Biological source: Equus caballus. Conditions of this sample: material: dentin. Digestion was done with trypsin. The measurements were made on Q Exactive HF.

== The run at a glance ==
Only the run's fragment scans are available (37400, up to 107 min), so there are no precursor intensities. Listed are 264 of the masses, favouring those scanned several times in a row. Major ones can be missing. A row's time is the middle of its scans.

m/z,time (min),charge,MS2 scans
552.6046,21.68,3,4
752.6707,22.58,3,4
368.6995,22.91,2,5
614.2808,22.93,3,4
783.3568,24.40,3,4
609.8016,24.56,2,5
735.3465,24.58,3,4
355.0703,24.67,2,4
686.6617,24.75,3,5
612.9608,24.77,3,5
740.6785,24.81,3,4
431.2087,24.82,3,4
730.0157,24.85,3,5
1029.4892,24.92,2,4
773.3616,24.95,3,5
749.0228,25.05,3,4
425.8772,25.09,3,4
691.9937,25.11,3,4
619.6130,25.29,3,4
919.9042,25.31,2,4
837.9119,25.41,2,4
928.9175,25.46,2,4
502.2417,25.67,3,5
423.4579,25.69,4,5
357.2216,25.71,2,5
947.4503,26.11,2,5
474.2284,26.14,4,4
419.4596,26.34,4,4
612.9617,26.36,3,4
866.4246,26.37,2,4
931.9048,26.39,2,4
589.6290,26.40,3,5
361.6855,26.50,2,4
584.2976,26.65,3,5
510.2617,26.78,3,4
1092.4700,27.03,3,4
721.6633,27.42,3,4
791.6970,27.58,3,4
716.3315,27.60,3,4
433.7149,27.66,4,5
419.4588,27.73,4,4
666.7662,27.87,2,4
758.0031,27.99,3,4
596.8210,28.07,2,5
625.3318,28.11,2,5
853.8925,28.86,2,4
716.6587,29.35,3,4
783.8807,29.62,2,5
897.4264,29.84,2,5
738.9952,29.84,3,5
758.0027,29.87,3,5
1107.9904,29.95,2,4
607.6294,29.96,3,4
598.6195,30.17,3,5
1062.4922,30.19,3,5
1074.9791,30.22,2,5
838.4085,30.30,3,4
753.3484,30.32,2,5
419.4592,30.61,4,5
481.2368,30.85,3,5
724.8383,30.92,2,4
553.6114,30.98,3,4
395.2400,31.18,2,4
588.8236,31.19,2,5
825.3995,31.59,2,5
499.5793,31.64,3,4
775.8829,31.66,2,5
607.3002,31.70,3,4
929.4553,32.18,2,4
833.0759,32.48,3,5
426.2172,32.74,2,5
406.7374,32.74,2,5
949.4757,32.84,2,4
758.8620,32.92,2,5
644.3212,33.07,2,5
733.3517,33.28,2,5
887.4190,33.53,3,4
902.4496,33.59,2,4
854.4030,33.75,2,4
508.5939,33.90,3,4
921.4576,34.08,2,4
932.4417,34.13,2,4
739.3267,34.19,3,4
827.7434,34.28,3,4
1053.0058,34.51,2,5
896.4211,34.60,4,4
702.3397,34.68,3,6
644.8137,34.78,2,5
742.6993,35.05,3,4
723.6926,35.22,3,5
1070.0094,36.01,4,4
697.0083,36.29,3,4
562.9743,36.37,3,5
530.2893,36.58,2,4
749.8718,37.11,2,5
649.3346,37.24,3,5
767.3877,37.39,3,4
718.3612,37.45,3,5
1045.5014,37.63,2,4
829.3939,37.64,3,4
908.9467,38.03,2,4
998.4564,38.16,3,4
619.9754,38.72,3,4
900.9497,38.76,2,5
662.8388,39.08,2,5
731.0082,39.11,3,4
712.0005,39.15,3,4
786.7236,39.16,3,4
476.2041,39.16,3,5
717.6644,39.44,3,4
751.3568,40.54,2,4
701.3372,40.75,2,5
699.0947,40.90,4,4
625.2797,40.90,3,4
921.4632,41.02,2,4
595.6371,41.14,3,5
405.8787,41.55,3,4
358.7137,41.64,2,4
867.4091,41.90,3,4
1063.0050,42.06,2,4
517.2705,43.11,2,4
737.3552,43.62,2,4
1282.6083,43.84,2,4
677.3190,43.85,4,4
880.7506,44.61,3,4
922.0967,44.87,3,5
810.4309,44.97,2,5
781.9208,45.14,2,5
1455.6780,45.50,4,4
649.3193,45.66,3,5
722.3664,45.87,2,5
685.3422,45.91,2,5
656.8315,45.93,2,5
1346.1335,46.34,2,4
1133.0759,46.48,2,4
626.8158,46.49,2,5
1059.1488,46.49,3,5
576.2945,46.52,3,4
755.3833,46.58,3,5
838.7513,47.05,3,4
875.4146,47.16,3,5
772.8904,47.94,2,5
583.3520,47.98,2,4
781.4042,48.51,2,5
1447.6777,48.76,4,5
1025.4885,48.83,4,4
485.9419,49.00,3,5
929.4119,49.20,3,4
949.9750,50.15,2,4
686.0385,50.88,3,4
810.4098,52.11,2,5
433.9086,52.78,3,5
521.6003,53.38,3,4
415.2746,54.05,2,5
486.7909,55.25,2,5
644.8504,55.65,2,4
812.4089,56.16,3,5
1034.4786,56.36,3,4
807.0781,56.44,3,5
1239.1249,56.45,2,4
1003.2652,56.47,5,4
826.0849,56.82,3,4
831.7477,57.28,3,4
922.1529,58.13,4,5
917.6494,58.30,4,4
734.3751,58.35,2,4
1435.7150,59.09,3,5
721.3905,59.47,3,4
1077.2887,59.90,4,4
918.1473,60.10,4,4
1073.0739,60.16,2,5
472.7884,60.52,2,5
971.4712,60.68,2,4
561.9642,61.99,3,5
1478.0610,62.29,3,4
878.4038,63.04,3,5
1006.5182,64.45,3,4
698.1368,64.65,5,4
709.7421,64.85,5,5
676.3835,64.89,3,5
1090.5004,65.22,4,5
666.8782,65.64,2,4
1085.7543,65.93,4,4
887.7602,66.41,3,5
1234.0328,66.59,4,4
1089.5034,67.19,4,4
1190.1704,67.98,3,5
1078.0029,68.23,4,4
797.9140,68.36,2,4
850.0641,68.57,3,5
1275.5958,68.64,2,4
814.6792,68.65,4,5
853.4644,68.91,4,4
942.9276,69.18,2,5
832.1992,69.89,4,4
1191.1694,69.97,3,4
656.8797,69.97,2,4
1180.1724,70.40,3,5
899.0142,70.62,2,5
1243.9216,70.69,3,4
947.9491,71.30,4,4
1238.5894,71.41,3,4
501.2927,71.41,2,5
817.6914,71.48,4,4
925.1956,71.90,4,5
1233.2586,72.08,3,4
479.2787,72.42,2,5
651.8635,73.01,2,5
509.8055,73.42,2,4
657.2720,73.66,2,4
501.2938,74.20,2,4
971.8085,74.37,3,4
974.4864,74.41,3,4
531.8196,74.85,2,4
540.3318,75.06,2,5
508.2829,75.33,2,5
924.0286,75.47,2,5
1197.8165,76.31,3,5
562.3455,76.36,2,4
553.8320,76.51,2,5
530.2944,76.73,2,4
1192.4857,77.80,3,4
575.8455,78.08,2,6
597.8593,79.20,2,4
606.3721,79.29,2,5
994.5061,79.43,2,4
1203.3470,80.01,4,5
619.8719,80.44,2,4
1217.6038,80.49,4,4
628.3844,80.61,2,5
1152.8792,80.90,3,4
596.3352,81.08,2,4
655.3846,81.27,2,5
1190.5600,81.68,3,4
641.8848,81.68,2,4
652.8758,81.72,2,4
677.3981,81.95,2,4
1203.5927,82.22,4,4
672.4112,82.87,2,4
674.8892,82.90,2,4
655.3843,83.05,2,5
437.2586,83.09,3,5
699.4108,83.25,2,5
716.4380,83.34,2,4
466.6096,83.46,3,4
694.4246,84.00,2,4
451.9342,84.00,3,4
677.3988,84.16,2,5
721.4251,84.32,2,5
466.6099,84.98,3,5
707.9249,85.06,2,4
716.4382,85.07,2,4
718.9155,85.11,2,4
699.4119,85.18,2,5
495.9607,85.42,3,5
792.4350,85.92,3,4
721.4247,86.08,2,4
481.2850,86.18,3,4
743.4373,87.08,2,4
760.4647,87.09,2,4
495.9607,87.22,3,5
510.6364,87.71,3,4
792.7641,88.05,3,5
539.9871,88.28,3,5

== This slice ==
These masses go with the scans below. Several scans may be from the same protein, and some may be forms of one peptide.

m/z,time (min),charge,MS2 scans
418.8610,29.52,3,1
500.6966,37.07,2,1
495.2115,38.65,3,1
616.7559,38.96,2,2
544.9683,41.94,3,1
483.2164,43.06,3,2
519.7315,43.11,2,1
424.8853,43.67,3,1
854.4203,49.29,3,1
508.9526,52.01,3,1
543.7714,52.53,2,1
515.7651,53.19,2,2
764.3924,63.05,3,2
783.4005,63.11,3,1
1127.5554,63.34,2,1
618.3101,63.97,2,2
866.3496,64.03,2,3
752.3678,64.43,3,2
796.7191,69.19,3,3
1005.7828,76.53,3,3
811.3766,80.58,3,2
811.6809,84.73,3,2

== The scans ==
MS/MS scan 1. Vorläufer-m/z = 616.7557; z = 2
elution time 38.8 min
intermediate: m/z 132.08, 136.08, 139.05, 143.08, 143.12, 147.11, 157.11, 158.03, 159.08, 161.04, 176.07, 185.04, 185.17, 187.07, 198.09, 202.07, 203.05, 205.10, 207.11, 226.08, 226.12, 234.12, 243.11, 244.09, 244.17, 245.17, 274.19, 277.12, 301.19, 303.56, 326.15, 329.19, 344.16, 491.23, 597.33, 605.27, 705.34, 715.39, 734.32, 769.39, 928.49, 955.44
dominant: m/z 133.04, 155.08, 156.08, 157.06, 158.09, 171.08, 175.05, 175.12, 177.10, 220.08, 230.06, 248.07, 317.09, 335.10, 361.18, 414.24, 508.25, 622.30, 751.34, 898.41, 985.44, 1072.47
Assignments: 175.12 (y1 +R) | 361.18 (y3 +GE) | 508.25 (y4 +F) | 622.30 (y5 +N) | 751.34 (y6 +Q[Deamidated]) | 898.41 (y7 +F) | 985.44 (y8 +S) | 1072.47 (y9 +S) | 248.07 (b2 +C[Carbamidomethyl]S) | 335.10 (b3 +S) | 157.11 (y1-H2O) | 158.09 (y1-NH3) | 344.16 (y3-NH3) | 491.23 (y4-NH3) | 605.27 (y5-NH3) | 734.32 (y6-NH3) | 230.06 (b2-H2O) | 317.09 (b3-H2O) | 133.04 (a1) | 220.08 (a2) | 159.08 (internal-GE-CO) | 177.10 (internal-FG-CO) | 187.07 (internal-GE) | 205.10 (internal-FG) | 244.09 (internal-Q[Deamidated]N) | 277.12 (internal-FQ[Deamidated])
First choice: C[Carbamidomethyl]SSFQ[Deamidated]NFGER (confident, 98%)
From: Albumin (ALB, P35747)

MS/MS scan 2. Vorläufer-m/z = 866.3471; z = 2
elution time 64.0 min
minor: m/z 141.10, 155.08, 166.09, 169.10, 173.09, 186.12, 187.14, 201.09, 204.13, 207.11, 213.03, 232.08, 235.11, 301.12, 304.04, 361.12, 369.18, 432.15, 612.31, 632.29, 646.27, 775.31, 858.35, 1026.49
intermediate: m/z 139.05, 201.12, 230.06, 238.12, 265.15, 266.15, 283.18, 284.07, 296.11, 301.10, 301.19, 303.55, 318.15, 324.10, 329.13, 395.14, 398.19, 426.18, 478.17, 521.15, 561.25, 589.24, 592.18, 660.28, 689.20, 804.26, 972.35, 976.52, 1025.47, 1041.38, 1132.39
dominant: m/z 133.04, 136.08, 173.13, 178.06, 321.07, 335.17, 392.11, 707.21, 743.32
Assignments: 166.09 (y1 +F) | 265.15 (y2 +V) | 1025.47 (y9) | 321.07 (b2 +C[Carbamidomethyl]C[Carbamidomethyl]) | 392.11 (b3 +A) | 521.15 (b4 +E) | 592.18 (b5 +A) | 707.21 (b6 +D) | 804.26 (b7 +P) | 972.35 (b9 +PA) | 1132.39 (b10 +C[Carbamidomethyl]) | 689.20 (b6-H2O) | 133.04 (a1) | 141.10 (internal-PA-CO) | 155.08 (internal-AT-H2O) | 169.10 (internal-PA) | 173.09 (internal-AT) | 173.13 (internal-TV-CO) | 201.09 (internal-AE) | 201.12 (internal-TV) | 207.11 (internal-YA-CO) | 232.08 (internal-C[Carbamidomethyl]A) | 235.11 (internal-YA) | 266.15 (internal-PPA) | 296.11 (internal-C[Carbamidomethyl]Y-CO) | 324.10 (internal-C[Carbamidomethyl]Y) | 329.13 (internal-PAC[Carbamidomethyl]) | 361.12 (internal-C[Carbamidomethyl]AE) | 395.14 (internal-AC[Carbamidomethyl]Y) | 426.18 (internal-PPAC[Carbamidomethyl]) | 432.15 (internal-C[Carbamidomethyl]AEA) | 589.24 (internal-PPAC[Carbamidomethyl]Y) | 660.28 (internal-PPAC[Carbamidomethyl]YA) | 136.08 (imm(Y))
First choice: C[Carbamidomethyl]C[Carbamidomethyl]AEADPPAC[Carbamidomethyl]YATVF (confident, 99%)
From: a variant or close relative of Albumin (ALB, P35747)

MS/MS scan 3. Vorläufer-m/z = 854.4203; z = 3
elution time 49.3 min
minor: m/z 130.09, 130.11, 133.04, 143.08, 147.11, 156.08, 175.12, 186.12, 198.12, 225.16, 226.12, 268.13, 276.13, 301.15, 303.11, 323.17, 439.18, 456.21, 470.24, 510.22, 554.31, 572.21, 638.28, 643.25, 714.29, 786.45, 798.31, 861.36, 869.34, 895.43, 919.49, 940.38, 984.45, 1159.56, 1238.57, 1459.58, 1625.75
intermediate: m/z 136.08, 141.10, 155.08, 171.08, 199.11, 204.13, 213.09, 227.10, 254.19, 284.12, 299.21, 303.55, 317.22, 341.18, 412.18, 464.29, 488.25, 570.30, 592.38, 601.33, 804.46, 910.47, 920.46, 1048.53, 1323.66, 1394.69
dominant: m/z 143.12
Assignments: 147.11 (y1 +K) | 204.13 (y2 +G) | 317.22 (y3 +L) | 464.29 (y4 +F) | 592.38 (y5 +K) | 804.46 (y7 +PD) | 919.49 (y8 +D) | 1048.53 (y9 +E) | 1323.66 (y11 +FQ) | 1394.69 (y12 +A) | 299.21 (b2 +[Carbamidomethyl]-LK) | 1238.57 (b11) | 130.09 (y1-NH3) | 186.12 (y2-H2O) | 786.45 (y7-H2O) | 1159.56 (y10-NH3) | 141.10 (b2-H2O 2+) | 143.12 (a1) | 143.08 (internal-AA) | 199.11 (internal-PE-CO) | 213.09 (internal-PD) | 227.10 (internal-PE) | 276.13 (internal-FQ) | 284.12 (internal-PDA) | 303.11 (internal-C[Carbamidomethyl]AA) | 341.18 (internal-PDK) | 412.18 (internal-PDAQ) | 439.18 (internal-PEPD) | 456.21 (internal-DPDK) | 488.25 (internal-PDKF) | 510.22 (internal-PEPDA) | 572.21 (internal-PDAQC[Carbamidomethyl]) | 601.33 (internal-PDKFL) | 638.28 (internal-PEPDAQ) | 643.25 (internal-PDAQC[Carbamidomethyl]A) | 133.04 (imm(C(cam)))
First choice: [Carbamidomethyl]-LKPEPDAQC[Carbamidomethyl]AAFQEDPDKFLGK (likely, 70%)
From: Albumin (ALB, P35747), if the peptide is right

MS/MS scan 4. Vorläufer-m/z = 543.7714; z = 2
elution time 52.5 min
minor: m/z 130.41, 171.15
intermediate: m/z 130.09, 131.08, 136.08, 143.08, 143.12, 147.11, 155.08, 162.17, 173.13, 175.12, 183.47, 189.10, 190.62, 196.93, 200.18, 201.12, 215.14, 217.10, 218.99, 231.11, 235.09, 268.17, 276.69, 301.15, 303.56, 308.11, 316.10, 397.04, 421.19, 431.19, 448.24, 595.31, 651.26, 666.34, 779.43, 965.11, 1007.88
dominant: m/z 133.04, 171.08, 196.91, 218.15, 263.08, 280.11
Assignments: 147.11 (y1 +K) | 218.15 (y2 +A) | 448.24 (y4 +TQ[Deamidated]) | 595.31 (y5 +F) | 666.34 (y6 +A) | 779.43 (y7 +L) | 308.11 (b2 +C[Carbamidomethyl]F) | 421.19 (b3 +L) | 130.09 (y1-NH3) | 201.12 (y2-NH3) | 133.04 (a1) | 280.11 (a2)
First choice: C[Carbamidomethyl]FLAFTQ[Deamidated]AK (confident, 98%)
From: C-type lectin domain family 3 member B (CLEC3B, A0A3Q2GT53)

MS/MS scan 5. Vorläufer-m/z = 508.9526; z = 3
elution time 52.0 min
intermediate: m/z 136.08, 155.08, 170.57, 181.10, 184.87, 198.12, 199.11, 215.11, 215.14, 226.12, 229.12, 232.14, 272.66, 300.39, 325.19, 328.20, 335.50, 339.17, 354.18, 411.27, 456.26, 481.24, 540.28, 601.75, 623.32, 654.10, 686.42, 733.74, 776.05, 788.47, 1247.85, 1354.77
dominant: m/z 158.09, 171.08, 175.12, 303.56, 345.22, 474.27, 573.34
Assignments: 175.12 (y1 +R) | 232.14 (y2 +G) | 345.22 (y3 +I) | 474.27 (y4 +E) | 573.34 (y5 +V) | 686.42 (y6 +L) | 226.12 (b2 +[Carbamidomethyl]-AP) | 354.18 (b3 +Q) | 540.28 (b5 +VS) | 158.09 (y1-NH3) | 215.11 (y2-NH3) | 328.20 (y3-NH3) | 456.26 (y4-H2O) | 623.32 (b6-H2O) | 198.12 (a2) | 181.10 (internal-TP-H2O) | 199.11 (internal-TP) | 215.14 (internal-TL) | 229.12 (internal-VE) | 325.19 (internal-PQV)
First choice: [Carbamidomethyl]-APQVSTPTLVEIGR (likely, 70%)
From: Albumin (ALB, P35747), if the peptide is right

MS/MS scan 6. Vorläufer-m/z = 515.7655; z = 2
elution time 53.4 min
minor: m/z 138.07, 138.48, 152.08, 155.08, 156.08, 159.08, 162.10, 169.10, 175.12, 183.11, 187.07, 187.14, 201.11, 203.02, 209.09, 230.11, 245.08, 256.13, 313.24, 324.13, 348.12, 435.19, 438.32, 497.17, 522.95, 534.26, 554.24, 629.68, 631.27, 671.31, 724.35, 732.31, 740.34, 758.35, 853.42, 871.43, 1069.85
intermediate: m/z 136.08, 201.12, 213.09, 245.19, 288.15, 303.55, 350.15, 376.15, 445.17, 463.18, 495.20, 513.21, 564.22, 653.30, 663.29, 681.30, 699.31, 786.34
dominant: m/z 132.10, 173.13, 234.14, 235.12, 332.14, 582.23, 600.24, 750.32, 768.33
Assignments: 132.10 (y1 +L) | 245.19 (y2 +L) | 235.12 (b2 +HP) | 350.15 (b3 +D) | 513.21 (b4 +Y) | 600.24 (b5 +S) | 699.31 (b6 +V) | 786.34 (b7 +S) | 332.14 (b3-H2O) | 495.20 (b4-H2O) | 582.23 (b5-H2O) | 681.30 (b6-H2O) | 768.33 (b7-H2O) | 671.31 (a6) | 758.35 (a7) | 173.13 (internal-SL-CO) | 183.11 (internal-SL-H2O) | 201.12 (internal-SL) | 213.09 (internal-PD) | 376.15 (internal-PDY) | 463.18 (internal-PDYS) | 136.08 (imm(Y))
First choice: HPDYSVSLL (confident, 99%)
From: Albumin (ALB, P35747)

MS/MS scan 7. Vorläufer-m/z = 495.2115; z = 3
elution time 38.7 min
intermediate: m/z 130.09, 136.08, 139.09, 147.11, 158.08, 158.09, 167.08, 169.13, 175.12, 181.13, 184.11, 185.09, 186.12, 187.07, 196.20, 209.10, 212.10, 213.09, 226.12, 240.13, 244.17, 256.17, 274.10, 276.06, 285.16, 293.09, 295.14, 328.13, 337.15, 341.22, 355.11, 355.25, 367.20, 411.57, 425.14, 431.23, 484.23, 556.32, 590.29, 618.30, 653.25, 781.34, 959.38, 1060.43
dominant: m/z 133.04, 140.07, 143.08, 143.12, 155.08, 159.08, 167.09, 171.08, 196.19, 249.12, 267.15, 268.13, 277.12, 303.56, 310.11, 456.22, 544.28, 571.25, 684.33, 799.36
Assignments: 147.11 (y1 +K) | 456.22 (y3 +H[Carbamidomethyl]D) | 571.25 (y4 +D) | 684.33 (y5 +L) | 799.36 (y6 +D) | 959.38 (y7 +C[Carbamidomethyl]) | 1060.43 (y8 +T) | 295.14 (b2 +FF) | 130.09 (y1-NH3) | 277.12 (y4-H2O 2+) | 781.34 (y6-H2O) | 267.15 (a2) | 425.14 (internal-DH[Carbamidomethyl]D) | 133.04 (imm(C(cam)))
First choice: FFETC[Carbamidomethyl]DLDH[Carbamidomethyl]DK (likely, 65%) / FFETC[Carbamidomethyl]DLDHD[Carbamidomethyl]K (unlikely, 10%)
Positional isomers that this scan does not fully resolve.
From: SPARC (SPARC, F7APH4), if the peptide is right

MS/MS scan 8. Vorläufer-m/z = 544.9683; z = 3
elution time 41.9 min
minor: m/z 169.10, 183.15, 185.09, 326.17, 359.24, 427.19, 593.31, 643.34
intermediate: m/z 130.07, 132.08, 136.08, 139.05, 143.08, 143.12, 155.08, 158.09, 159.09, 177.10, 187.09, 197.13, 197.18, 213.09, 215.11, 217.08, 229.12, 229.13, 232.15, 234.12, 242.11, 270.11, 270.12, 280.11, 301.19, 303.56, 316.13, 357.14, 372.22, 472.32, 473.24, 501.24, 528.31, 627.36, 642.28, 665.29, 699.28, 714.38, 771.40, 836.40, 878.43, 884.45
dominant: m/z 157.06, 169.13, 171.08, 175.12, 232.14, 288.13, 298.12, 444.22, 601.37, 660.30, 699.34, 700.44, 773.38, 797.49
Assignments: 175.12 (y1 +R) | 359.24 (y3 +LA) | 472.32 (y4 +L) | 601.37 (y5 +E) | 301.19 (y5 2+) | 700.44 (y6 +V) | 797.49 (y7 +P) | 699.34 (b6) | 836.40 (b7 +H) | 158.09 (y1-NH3) | 229.13 (y2-NH3) | 326.17 (internal-PVE)
First choice: [Carbamidomethyl]-RLEAGDHPVELLAR (possible, 55%) / RLE[Carbamidomethyl]AGDHPVELLAR (unlikely, 10%) / RLEAGD[Carbamidomethyl]HPVELLAR (unlikely, 10%)
Positional isomers that this scan does not fully resolve.
From: SPARC (SPARC, F7APH4), if the peptide is right

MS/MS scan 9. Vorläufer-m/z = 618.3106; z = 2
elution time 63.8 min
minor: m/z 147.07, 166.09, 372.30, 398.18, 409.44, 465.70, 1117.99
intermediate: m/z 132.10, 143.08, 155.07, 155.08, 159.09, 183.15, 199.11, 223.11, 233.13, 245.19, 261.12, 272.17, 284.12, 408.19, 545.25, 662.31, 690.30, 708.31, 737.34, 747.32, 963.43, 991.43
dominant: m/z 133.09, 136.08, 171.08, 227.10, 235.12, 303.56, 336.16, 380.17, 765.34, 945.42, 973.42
Assignments: 132.10 (y1 +L) | 245.19 (y2 +L) | 235.12 (b2 +HP) | 398.18 (b3 +Y) | 545.25 (b4 +F) | 708.31 (b5 +Y) | 765.34 (b6 +G) | 991.43 (b8 +PE) | 380.17 (b3-H2O) | 690.30 (b5-H2O) | 747.32 (b6-H2O) | 973.42 (b8-H2O) | 737.34 (a6) | 963.43 (a8) | 155.08 (internal-GP) | 199.11 (internal-PE-CO) | 227.10 (internal-PE) | 233.13 (internal-PY-CO) | 261.12 (internal-PY) | 284.12 (internal-GPE) | 408.19 (internal-PYF) | 136.08 (imm(Y))
First choice: HPYFYGPELL (confident, 99%)
From: Albumin (ALB, P35747)

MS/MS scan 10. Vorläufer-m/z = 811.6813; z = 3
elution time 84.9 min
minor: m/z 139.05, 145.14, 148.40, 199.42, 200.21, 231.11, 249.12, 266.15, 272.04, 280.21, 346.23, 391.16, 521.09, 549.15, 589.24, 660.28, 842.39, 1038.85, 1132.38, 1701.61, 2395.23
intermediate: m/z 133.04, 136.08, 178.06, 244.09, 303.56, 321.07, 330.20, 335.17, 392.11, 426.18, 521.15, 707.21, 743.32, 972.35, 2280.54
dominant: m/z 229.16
Compared with scan 2, the neutral mass is about 701.34 Da heavier. Shared peaks include scan 2's b2, b3, b4, b6, b9 and b10.
Assignments: 229.16 (y2 +PL) | 330.20 (y3 +T) | 321.07 (b2 +C[Carbamidomethyl]C[Carbamidomethyl]) | 392.11 (b3 +A) | 521.15 (b4 +E) | 707.21 (b6 +AD) | 972.35 (b9 +PPA) | 1132.38 (b10 +C[Carbamidomethyl]) | 133.04 (a1) | 231.11 (internal-FT-H2O) | 244.09 (internal-DQ) | 249.12 (internal-FT) | 266.15 (internal-PPA) | 391.16 (internal-FDQ) | 426.18 (internal-PPAC[Carbamidomethyl]) | 589.24 (internal-PPAC[Carbamidomethyl]Y) | 660.28 (internal-PPAC[Carbamidomethyl]YA) | 136.08 (imm(Y))
First choice: C[Carbamidomethyl]C[Carbamidomethyl]AEADPPAC[Carbamidomethyl]YATVFDQFTPL (probable, 90%)
From: a variant or close relative of Albumin (ALB, P35747)

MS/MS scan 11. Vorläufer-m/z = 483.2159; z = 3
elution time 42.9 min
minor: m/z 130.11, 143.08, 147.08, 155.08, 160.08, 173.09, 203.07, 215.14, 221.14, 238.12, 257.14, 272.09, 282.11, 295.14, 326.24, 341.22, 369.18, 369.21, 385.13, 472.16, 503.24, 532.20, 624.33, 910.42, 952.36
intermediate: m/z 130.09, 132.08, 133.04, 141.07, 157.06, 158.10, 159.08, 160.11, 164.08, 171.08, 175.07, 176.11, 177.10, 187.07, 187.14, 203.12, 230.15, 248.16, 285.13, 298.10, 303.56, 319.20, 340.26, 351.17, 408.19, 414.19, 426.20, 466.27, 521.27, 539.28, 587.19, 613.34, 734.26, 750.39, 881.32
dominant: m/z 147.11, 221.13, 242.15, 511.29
Assignments: 147.11 (y1 +K) | 248.16 (y2 +T) | 319.20 (y3 +A) | 466.27 (y4 +F) | 613.34 (y5 +F) | 750.39 (y6 +H) | 910.42 (y7 +C[Carbamidomethyl]) | 130.09 (y1-NH3) | 230.15 (y2-H2O) | 221.13 (a2) | 385.13 (internal-SC[Carbamidomethyl]H) | 472.16 (internal-SSC[Carbamidomethyl]H) | 503.24 (internal-HFFA) | 532.20 (internal-SC[Carbamidomethyl]HF) | 133.04 (imm(C(cam)))
First choice: TFDSSC[Carbamidomethyl]HFFATK (confident, 99%)
From: SPARC (SPARC, F7APH4)

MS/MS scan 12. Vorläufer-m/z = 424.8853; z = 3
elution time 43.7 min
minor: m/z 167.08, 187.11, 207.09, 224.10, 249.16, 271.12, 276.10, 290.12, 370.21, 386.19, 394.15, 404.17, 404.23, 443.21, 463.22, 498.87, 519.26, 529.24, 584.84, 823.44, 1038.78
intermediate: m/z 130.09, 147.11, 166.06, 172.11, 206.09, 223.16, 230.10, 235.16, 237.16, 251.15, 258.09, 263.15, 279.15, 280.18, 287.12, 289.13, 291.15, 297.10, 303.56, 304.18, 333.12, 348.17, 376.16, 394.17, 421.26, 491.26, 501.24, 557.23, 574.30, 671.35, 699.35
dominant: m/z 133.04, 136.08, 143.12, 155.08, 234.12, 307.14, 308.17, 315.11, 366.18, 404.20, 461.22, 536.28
Assignments: 147.11 (y1 +K) | 307.14 (y2 +C[Carbamidomethyl]) | 404.20 (y3 +P) | 461.22 (y4 +G) | 574.30 (y5 +I) | 308.17 (b2 +[Carbamidomethyl]-LH) | 421.26 (b3 +L) | 536.28 (b4 +D) | 699.35 (b5 +Y) | 130.09 (y1-NH3) | 289.13 (y2-H2O) | 290.12 (y2-NH3) | 386.19 (y3-H2O) | 443.21 (y4-H2O) | 279.15 (y5-NH3 2+) | 143.12 (a1) | 280.18 (a2) | 671.35 (a5) | 155.08 (internal-GP) | 223.16 (internal-HL-CO) | 230.10 (internal-PC[Carbamidomethyl]-CO) | 251.15 (internal-HL) | 258.09 (internal-PC[Carbamidomethyl]) | 315.11 (internal-GPC[Carbamidomethyl]) | 366.18 (internal-HLD) | 529.24 (internal-HLDY) | 133.04 (imm(C(cam))) | 136.08 (imm(Y))
First choice: [Carbamidomethyl]-LHLDYIGPC[Carbamidomethyl]K (possible, 50%) / LH[Carbamidomethyl]LDYIGPC[Carbamidomethyl]K (unlikely, 25%)
Positional isomers that this scan does not fully resolve.
From: SPARC (SPARC, F7APH4), if the peptide is right

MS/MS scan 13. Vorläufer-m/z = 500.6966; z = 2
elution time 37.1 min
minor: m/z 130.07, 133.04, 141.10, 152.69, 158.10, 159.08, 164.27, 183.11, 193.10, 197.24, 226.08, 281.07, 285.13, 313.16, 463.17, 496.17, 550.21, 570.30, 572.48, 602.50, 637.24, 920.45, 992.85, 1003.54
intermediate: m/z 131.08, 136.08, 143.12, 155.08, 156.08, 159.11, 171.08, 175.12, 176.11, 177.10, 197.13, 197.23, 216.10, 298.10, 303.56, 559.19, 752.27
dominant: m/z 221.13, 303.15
Assignments: 303.15 (y2 +HF) | 463.17 (y3 +C[Carbamidomethyl]) | 550.21 (y4 +S) | 637.24 (y5 +S) | 752.27 (y6 +D) | 285.13 (y2-H2O) | 221.13 (a2) | 133.04 (imm(C(cam)))
First choice: TFDSSC[Carbamidomethyl]HF (confident, 99%)
From: SPARC (SPARC, F7APH4)

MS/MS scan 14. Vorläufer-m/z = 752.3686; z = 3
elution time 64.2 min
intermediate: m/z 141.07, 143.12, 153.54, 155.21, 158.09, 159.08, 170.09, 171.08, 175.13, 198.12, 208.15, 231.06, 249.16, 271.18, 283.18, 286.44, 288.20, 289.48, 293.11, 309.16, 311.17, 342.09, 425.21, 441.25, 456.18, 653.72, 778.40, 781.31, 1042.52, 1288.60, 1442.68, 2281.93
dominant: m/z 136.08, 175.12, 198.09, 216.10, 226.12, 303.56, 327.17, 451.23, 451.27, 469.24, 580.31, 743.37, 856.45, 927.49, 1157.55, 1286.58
Assignments: 175.12 (y1 +R) | 288.20 (y2 +L) | 451.27 (y3 +Y) | 580.31 (y4 +E) | 743.37 (y5 +Y) | 856.45 (y6 +L) | 927.49 (y7 +A) | 1042.52 (y8 +D) | 1157.55 (y9 +N[Deamidated]) | 1286.58 (y10 +E) | 1442.68 (y12 +GV) | 216.10 (b3 +GGT) | 158.09 (y1-NH3) | 271.18 (y2-NH3) | 198.09 (b3-H2O) | 311.17 (b4-H2O) | 469.24 (b6-H2O) | 141.07 (internal-GT-H2O) | 159.08 (internal-GT) | 198.12 (internal-PQ-CO) | 226.12 (internal-PQ) | 231.06 (internal-N[Deamidated]D) | 293.11 (internal-YE) | 309.16 (internal-TPQ-H2O) | 327.17 (internal-TPQ) | 456.18 (internal-YEY) | 136.08 (imm(Y))
First choice: GGTLGTPQTGVEN[Deamidated]DALYEYLR (confident, 99%)
From: C-type lectin domain family 3 member B (CLEC3B, A0A3Q2GT53)

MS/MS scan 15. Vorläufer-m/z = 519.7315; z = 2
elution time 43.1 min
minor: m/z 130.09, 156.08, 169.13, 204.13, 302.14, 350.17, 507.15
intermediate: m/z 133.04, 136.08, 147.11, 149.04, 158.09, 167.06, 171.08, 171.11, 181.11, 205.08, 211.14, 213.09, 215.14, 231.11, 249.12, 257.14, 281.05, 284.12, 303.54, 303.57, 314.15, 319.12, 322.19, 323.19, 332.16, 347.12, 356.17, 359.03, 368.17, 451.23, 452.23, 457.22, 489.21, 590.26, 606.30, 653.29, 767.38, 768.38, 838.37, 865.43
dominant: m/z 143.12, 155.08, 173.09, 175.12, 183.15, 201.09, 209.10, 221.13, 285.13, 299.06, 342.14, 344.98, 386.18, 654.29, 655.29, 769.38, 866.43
Assignments: 205.08 (y2 +AD) | 342.14 (y3 +H) | 489.21 (y4 +F) | 590.26 (y5 +T) | 838.37 (y7 +TF) | 201.09 (b2 +AE) | 302.14 (b3 +T) | 284.12 (b3-H2O) | 173.09 (a2) | 332.16 (internal-TFT-H2O) | 350.17 (internal-TFT) | 356.17 (internal-FHA) | 368.17 (internal-TFH-H2O) | 386.18 (internal-TFH) | 457.22 (internal-TFHA)
First choice: AETFTFHAD (confident, 99%)
From: Albumin (ALB, P35747)

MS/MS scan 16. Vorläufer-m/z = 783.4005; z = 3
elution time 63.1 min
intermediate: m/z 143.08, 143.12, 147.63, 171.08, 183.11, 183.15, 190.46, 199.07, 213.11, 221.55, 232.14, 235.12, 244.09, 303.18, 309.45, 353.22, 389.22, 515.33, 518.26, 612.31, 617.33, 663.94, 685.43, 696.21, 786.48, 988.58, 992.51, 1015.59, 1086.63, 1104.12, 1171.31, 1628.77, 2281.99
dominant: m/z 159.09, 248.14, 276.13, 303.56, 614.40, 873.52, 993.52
Assignments: 232.14 (y2 +GR) | 303.18 (y3 +A) | 515.33 (y5 +VI) | 614.40 (y6 +V) | 685.43 (y7 +A) | 786.48 (y8 +T) | 873.52 (y9 +S) | 1015.59 (y11 +AA) | 1086.63 (y12 +A) | 276.13 (b2 +[Carbamidomethyl]-AF) | 389.22 (b3 +L) | 518.26 (b4 +E) | 617.33 (b5 +V) | 248.14 (a2) | 143.08 (internal-AA) | 244.09 (internal-NE)
First choice: [Carbamidomethyl]-AFLEVNEEGSEAAASTAVVIAGR (likely, 70%)
From: Antithrombin-III (SERPINC1, A0A9L0S3J2), if the peptide is right

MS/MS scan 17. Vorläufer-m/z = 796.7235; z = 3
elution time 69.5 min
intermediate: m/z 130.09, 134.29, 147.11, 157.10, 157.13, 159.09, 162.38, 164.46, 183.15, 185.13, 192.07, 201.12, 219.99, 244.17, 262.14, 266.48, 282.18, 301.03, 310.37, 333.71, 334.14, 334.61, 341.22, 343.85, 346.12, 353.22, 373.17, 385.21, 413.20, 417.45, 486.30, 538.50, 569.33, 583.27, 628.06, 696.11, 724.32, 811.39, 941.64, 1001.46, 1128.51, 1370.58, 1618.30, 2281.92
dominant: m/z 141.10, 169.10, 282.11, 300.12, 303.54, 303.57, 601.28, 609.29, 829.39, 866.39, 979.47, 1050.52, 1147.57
Assignments: 147.11 (y1 +K) | 262.14 (y2 +D) | 609.29 (y5 +FAE) | 724.32 (y6 +D) | 866.39 (y8 +AA) | 979.47 (y9 +L) | 1050.52 (y10 +A) | 1147.57 (y11 +P) | 601.28 (b5) | 829.39 (b7 +DL) | 1128.51 (b10 +PSD) | 130.09 (y1-NH3) | 373.17 (y3-H2O) | 583.27 (b5-H2O) | 811.39 (b7-H2O) | 201.12 (a2) | 282.11 (internal-PSD-H2O) | 282.18 (internal-LPA) | 300.12 (internal-PSD) | 334.14 (internal-ADF) | 353.22 (internal-PALA) | 413.20 (internal-DLPS)
First choice: EVKEDDLPSDLPALAADFAEDK (confident, 99%)
From: Albumin (ALB, P35747)

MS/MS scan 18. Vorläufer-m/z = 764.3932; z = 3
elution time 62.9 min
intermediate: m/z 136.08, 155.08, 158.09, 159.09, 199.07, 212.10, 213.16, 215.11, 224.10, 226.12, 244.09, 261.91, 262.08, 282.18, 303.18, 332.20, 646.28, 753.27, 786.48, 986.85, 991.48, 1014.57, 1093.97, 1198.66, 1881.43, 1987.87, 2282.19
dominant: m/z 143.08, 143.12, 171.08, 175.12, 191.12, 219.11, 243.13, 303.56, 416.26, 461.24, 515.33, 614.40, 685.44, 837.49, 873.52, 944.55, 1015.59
Assignments: 175.12 (y1 +R) | 303.18 (y3 +AG) | 416.26 (y4 +I) | 515.33 (y5 +V) | 614.40 (y6 +V) | 685.44 (y7 +A) | 786.48 (y8 +T) | 873.52 (y9 +S) | 944.55 (y10 +A) | 1015.59 (y11 +A) | 219.11 (b2 +AF) | 332.20 (b3 +L) | 461.24 (b4 +E) | 158.09 (y1-NH3) | 215.11 (y2-NH3) | 191.12 (a2) | 143.08 (internal-AA) | 213.16 (internal-VI) | 243.13 (internal-LE) | 244.09 (internal-NE)
First choice: AFLEVNEEGSEAAASTAVVIAGR (confident, 99%)
From: Antithrombin-III (SERPINC1, A0A9L0S3J2)

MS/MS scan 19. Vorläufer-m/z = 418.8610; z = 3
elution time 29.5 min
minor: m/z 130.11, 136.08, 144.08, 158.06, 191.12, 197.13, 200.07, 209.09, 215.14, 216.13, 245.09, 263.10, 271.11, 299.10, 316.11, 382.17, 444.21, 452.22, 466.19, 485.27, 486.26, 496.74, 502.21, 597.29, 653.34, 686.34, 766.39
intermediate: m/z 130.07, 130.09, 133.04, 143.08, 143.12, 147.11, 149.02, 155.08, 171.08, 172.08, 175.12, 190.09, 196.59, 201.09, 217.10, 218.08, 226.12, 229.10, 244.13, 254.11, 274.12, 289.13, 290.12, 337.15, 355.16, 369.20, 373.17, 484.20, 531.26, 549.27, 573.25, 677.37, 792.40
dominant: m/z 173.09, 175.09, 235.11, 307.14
Assignments: 147.11 (y1 +K) | 307.14 (y2 +C[Carbamidomethyl]) | 549.27 (y4 +EI) | 677.37 (y5 +K) | 792.40 (y6 +D) | 496.74 (y8 2+ +AE) | 263.10 (b2 +DF) | 130.09 (y1-NH3) | 289.13 (y2-H2O) | 290.12 (y2-NH3) | 531.26 (y4-H2O) | 452.22 (y7-H2O 2+) | 245.09 (b2-H2O) | 235.11 (a2) | 316.11 (internal-AED) | 355.16 (internal-EDK-H2O) | 373.17 (internal-EDK) | 444.21 (internal-AEDK) | 486.26 (internal-DKEI) | 502.21 (internal-EDKE) | 133.04 (imm(C(cam)))
First choice: DFAEDKEIC[Carbamidomethyl]K (confident, 99%)
From: Albumin (ALB, P35747)

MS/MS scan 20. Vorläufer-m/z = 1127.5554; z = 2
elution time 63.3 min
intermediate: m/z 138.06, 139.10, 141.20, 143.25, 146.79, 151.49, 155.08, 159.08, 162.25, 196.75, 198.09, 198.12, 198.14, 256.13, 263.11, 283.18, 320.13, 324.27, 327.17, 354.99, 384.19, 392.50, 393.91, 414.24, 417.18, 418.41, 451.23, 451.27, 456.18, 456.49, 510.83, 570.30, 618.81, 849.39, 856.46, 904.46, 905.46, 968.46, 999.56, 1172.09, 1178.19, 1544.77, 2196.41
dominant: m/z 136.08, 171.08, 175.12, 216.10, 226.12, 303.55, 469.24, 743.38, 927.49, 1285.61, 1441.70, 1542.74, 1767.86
Relative to scan 14, this peptide measures about 0.99 Da lighter. Recurring here: that scan's b3, y1, y3, y5, y6 and y7. Moved by the same mass: that scan's y10 to 1285.61, y12 to 1441.70.
Assignments: 175.12 (y1 +R) | 451.27 (y3 +YL) | 743.38 (y5 +YE) | 856.46 (y6 +L) | 927.49 (y7 +A) | 1285.61 (y10 +END) | 1441.70 (y12 +GV) | 1542.74 (y13 +T) | 1767.86 (y15 +PQ) | 216.10 (b3 +GGT) | 198.09 (b3-H2O) | 469.24 (b6-H2O) | 159.08 (internal-GT) | 198.12 (internal-PQ-CO) | 226.12 (internal-PQ) | 256.13 (internal-GTP) | 327.17 (internal-TPQ) | 384.19 (internal-GTPQ) | 456.18 (internal-YEY) | 136.08 (imm(Y))
First choice: GGTLGTPQTGVENDALYEYLR (confident, 99%)
From: C-type lectin domain family 3 member B (CLEC3B, A0A3Q2GT53)

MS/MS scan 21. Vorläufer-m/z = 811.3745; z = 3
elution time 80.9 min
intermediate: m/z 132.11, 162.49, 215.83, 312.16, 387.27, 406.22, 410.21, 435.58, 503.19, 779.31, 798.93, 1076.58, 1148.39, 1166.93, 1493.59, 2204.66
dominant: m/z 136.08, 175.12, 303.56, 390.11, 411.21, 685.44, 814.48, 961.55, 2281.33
Assignments: 175.12 (y1 +R) | 387.27 (y3 +IV) | 685.44 (y6 +NAL) | 814.48 (y7 +Q[Deamidated]) | 961.55 (y8 +F) | 1076.58 (y9 +D) | 390.11 (b3 +NC[Carbamidomethyl]D) | 503.19 (b4 +L) | 779.31 (b6 +FE) | 136.08 (imm(Y))
First choice: NC[Carbamidomethyl]DLFEEVGEYDFQ[Deamidated]NALIVR (probable, 85%)
From: Albumin (ALB, P35747)

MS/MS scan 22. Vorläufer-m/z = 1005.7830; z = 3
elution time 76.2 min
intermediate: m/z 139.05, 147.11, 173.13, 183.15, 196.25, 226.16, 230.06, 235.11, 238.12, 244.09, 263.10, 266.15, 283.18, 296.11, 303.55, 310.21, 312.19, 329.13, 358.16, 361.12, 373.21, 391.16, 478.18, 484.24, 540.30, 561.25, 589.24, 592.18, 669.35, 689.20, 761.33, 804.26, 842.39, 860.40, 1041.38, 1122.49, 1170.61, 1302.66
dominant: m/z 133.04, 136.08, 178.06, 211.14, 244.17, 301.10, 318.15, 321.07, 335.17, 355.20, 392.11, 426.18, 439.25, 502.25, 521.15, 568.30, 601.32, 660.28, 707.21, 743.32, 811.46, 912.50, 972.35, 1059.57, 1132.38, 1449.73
Compared with scan 10, the neutral mass is about 582.31 Da heavier. Recurring here: that scan's b2, b3, b4, b6, b9 and b10. Shifted by that mass: that scan's y2 to 811.46 (y7 here), y3 to 912.50 (y8 here).
Assignments: 147.11 (y1 +K) | 244.17 (y2 +P) | 373.21 (y3 +E) | 502.25 (y4 +E) | 601.32 (y5 +V) | 811.46 (y7 +PL) | 912.50 (y8 +T) | 1059.57 (y9 +F) | 1302.66 (y11 +DQ) | 1449.73 (y12 +F) | 321.07 (b2 +C[Carbamidomethyl]C[Carbamidomethyl]) | 392.11 (b3 +A) | 521.15 (b4 +E) | 592.18 (b5 +A) | 707.21 (b6 +D) | 804.26 (b7 +P) | 972.35 (b9 +PA) | 1132.38 (b10 +C[Carbamidomethyl]) | 226.16 (y2-H2O) | 355.20 (y3-H2O) | 484.24 (y4-H2O) | 1170.61 (y10-NH3) | 689.20 (b6-H2O) | 133.04 (a1) | 183.15 (internal-PL-CO) | 211.14 (internal-PL) | 235.11 (internal-YA) | 244.09 (internal-DQ) | 263.10 (internal-FD) | 266.15 (internal-PPA) | 310.21 (internal-PLV) | 312.19 (internal-TPL) | 329.13 (internal-PAC[Carbamidomethyl]) | 358.16 (internal-VEE) | 361.12 (internal-C[Carbamidomethyl]AE) | 391.16 (internal-FDQ) | 426.18 (internal-PPAC[Carbamidomethyl]) | 439.25 (internal-PLVE) | 568.30 (internal-PLVEE) | 589.24 (internal-PPAC[Carbamidomethyl]Y) | 660.28 (internal-PPAC[Carbamidomethyl]YA) | 136.08 (imm(Y))
First choice: C[Carbamidomethyl]C[Carbamidomethyl]AEADPPAC[Carbamidomethyl]YATVFDQFTPLVEEPK (confident, 99%)
From: a variant or close relative of Albumin (ALB, P35747)

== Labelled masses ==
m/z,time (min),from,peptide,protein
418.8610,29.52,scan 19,DFAEDKEIC[Carbamidomethyl]K,ALB
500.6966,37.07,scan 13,TFDSSC[Carbamidomethyl]HF,SPARC
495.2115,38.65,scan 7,FFETC[Carbamidomethyl]DLDH[Carbamidomethyl]DK (uncertain),"SPARC, if the peptide is right"
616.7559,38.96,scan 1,C[Carbamidomethyl]SSFQ[Deamidated]NFGER,ALB
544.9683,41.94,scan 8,[Carbamidomethyl]-RLEAGDHPVELLAR (uncertain),"SPARC, if the peptide is right"
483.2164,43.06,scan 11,TFDSSC[Carbamidomethyl]HFFATK,SPARC
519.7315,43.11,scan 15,AETFTFHAD,ALB
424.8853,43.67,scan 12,[Carbamidomethyl]-LHLDYIGPC[Carbamidomethyl]K (uncertain),"SPARC, if the peptide is right"
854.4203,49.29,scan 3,[Carbamidomethyl]-LKPEPDAQC[Carbamidomethyl]AAFQEDPDKFLGK (uncertain),"ALB, if the peptide is right"
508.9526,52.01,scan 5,[Carbamidomethyl]-APQVSTPTLVEIGR (uncertain),"ALB, if the peptide is right"
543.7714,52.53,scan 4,C[Carbamidomethyl]FLAFTQ[Deamidated]AK,CLEC3B
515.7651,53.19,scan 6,HPDYSVSLL,ALB
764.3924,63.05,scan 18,AFLEVNEEGSEAAASTAVVIAGR,SERPINC1
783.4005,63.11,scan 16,[Carbamidomethyl]-AFLEVNEEGSEAAASTAVVIAGR (uncertain),"SERPINC1, if the peptide is right"
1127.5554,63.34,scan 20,GGTLGTPQTGVENDALYEYLR,CLEC3B
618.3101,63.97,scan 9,HPYFYGPELL,ALB
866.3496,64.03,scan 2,C[Carbamidomethyl]C[Carbamidomethyl]AEADPPAC[Carbamidomethyl]YATVF,a variant or close relative of ALB
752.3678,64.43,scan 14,GGTLGTPQTGVEN[Deamidated]DALYEYLR,CLEC3B
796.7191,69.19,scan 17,EVKEDDLPSDLPALAADFAEDK,ALB
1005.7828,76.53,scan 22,C[Carbamidomethyl]C[Carbamidomethyl]AEADPPAC[Carbamidomethyl]YATVFDQFTPLVEEPK,a variant or close relative of ALB
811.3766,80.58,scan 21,NC[Carbamidomethyl]DLFEEVGEYDFQ[Deamidated]NALIVR,ALB
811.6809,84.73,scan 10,C[Carbamidomethyl]C[Carbamidomethyl]AEADPPAC[Carbamidomethyl]YATVFDQFTPL,a variant or close relative of ALB

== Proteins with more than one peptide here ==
- Scans 1, 2, 6, 9, 10, 15, 17, 19, 21 and 22: 10 peptides of Albumin (ALB, P35747) or of its close relatives. Scans 3 and 5 may belong here too.
- Scans 4, 14 and 20: 2 peptides of C-type lectin domain family 3 member B (CLEC3B, A0A3Q2GT53). These scans cover residues 81-89 and 102-122 of its 262 residues.
- Scans 11 and 13: 2 peptides of SPARC (SPARC, F7APH4). These scans cover residues 201-212 of its 386 residues. Scans 7, 8 and 12 may belong here too.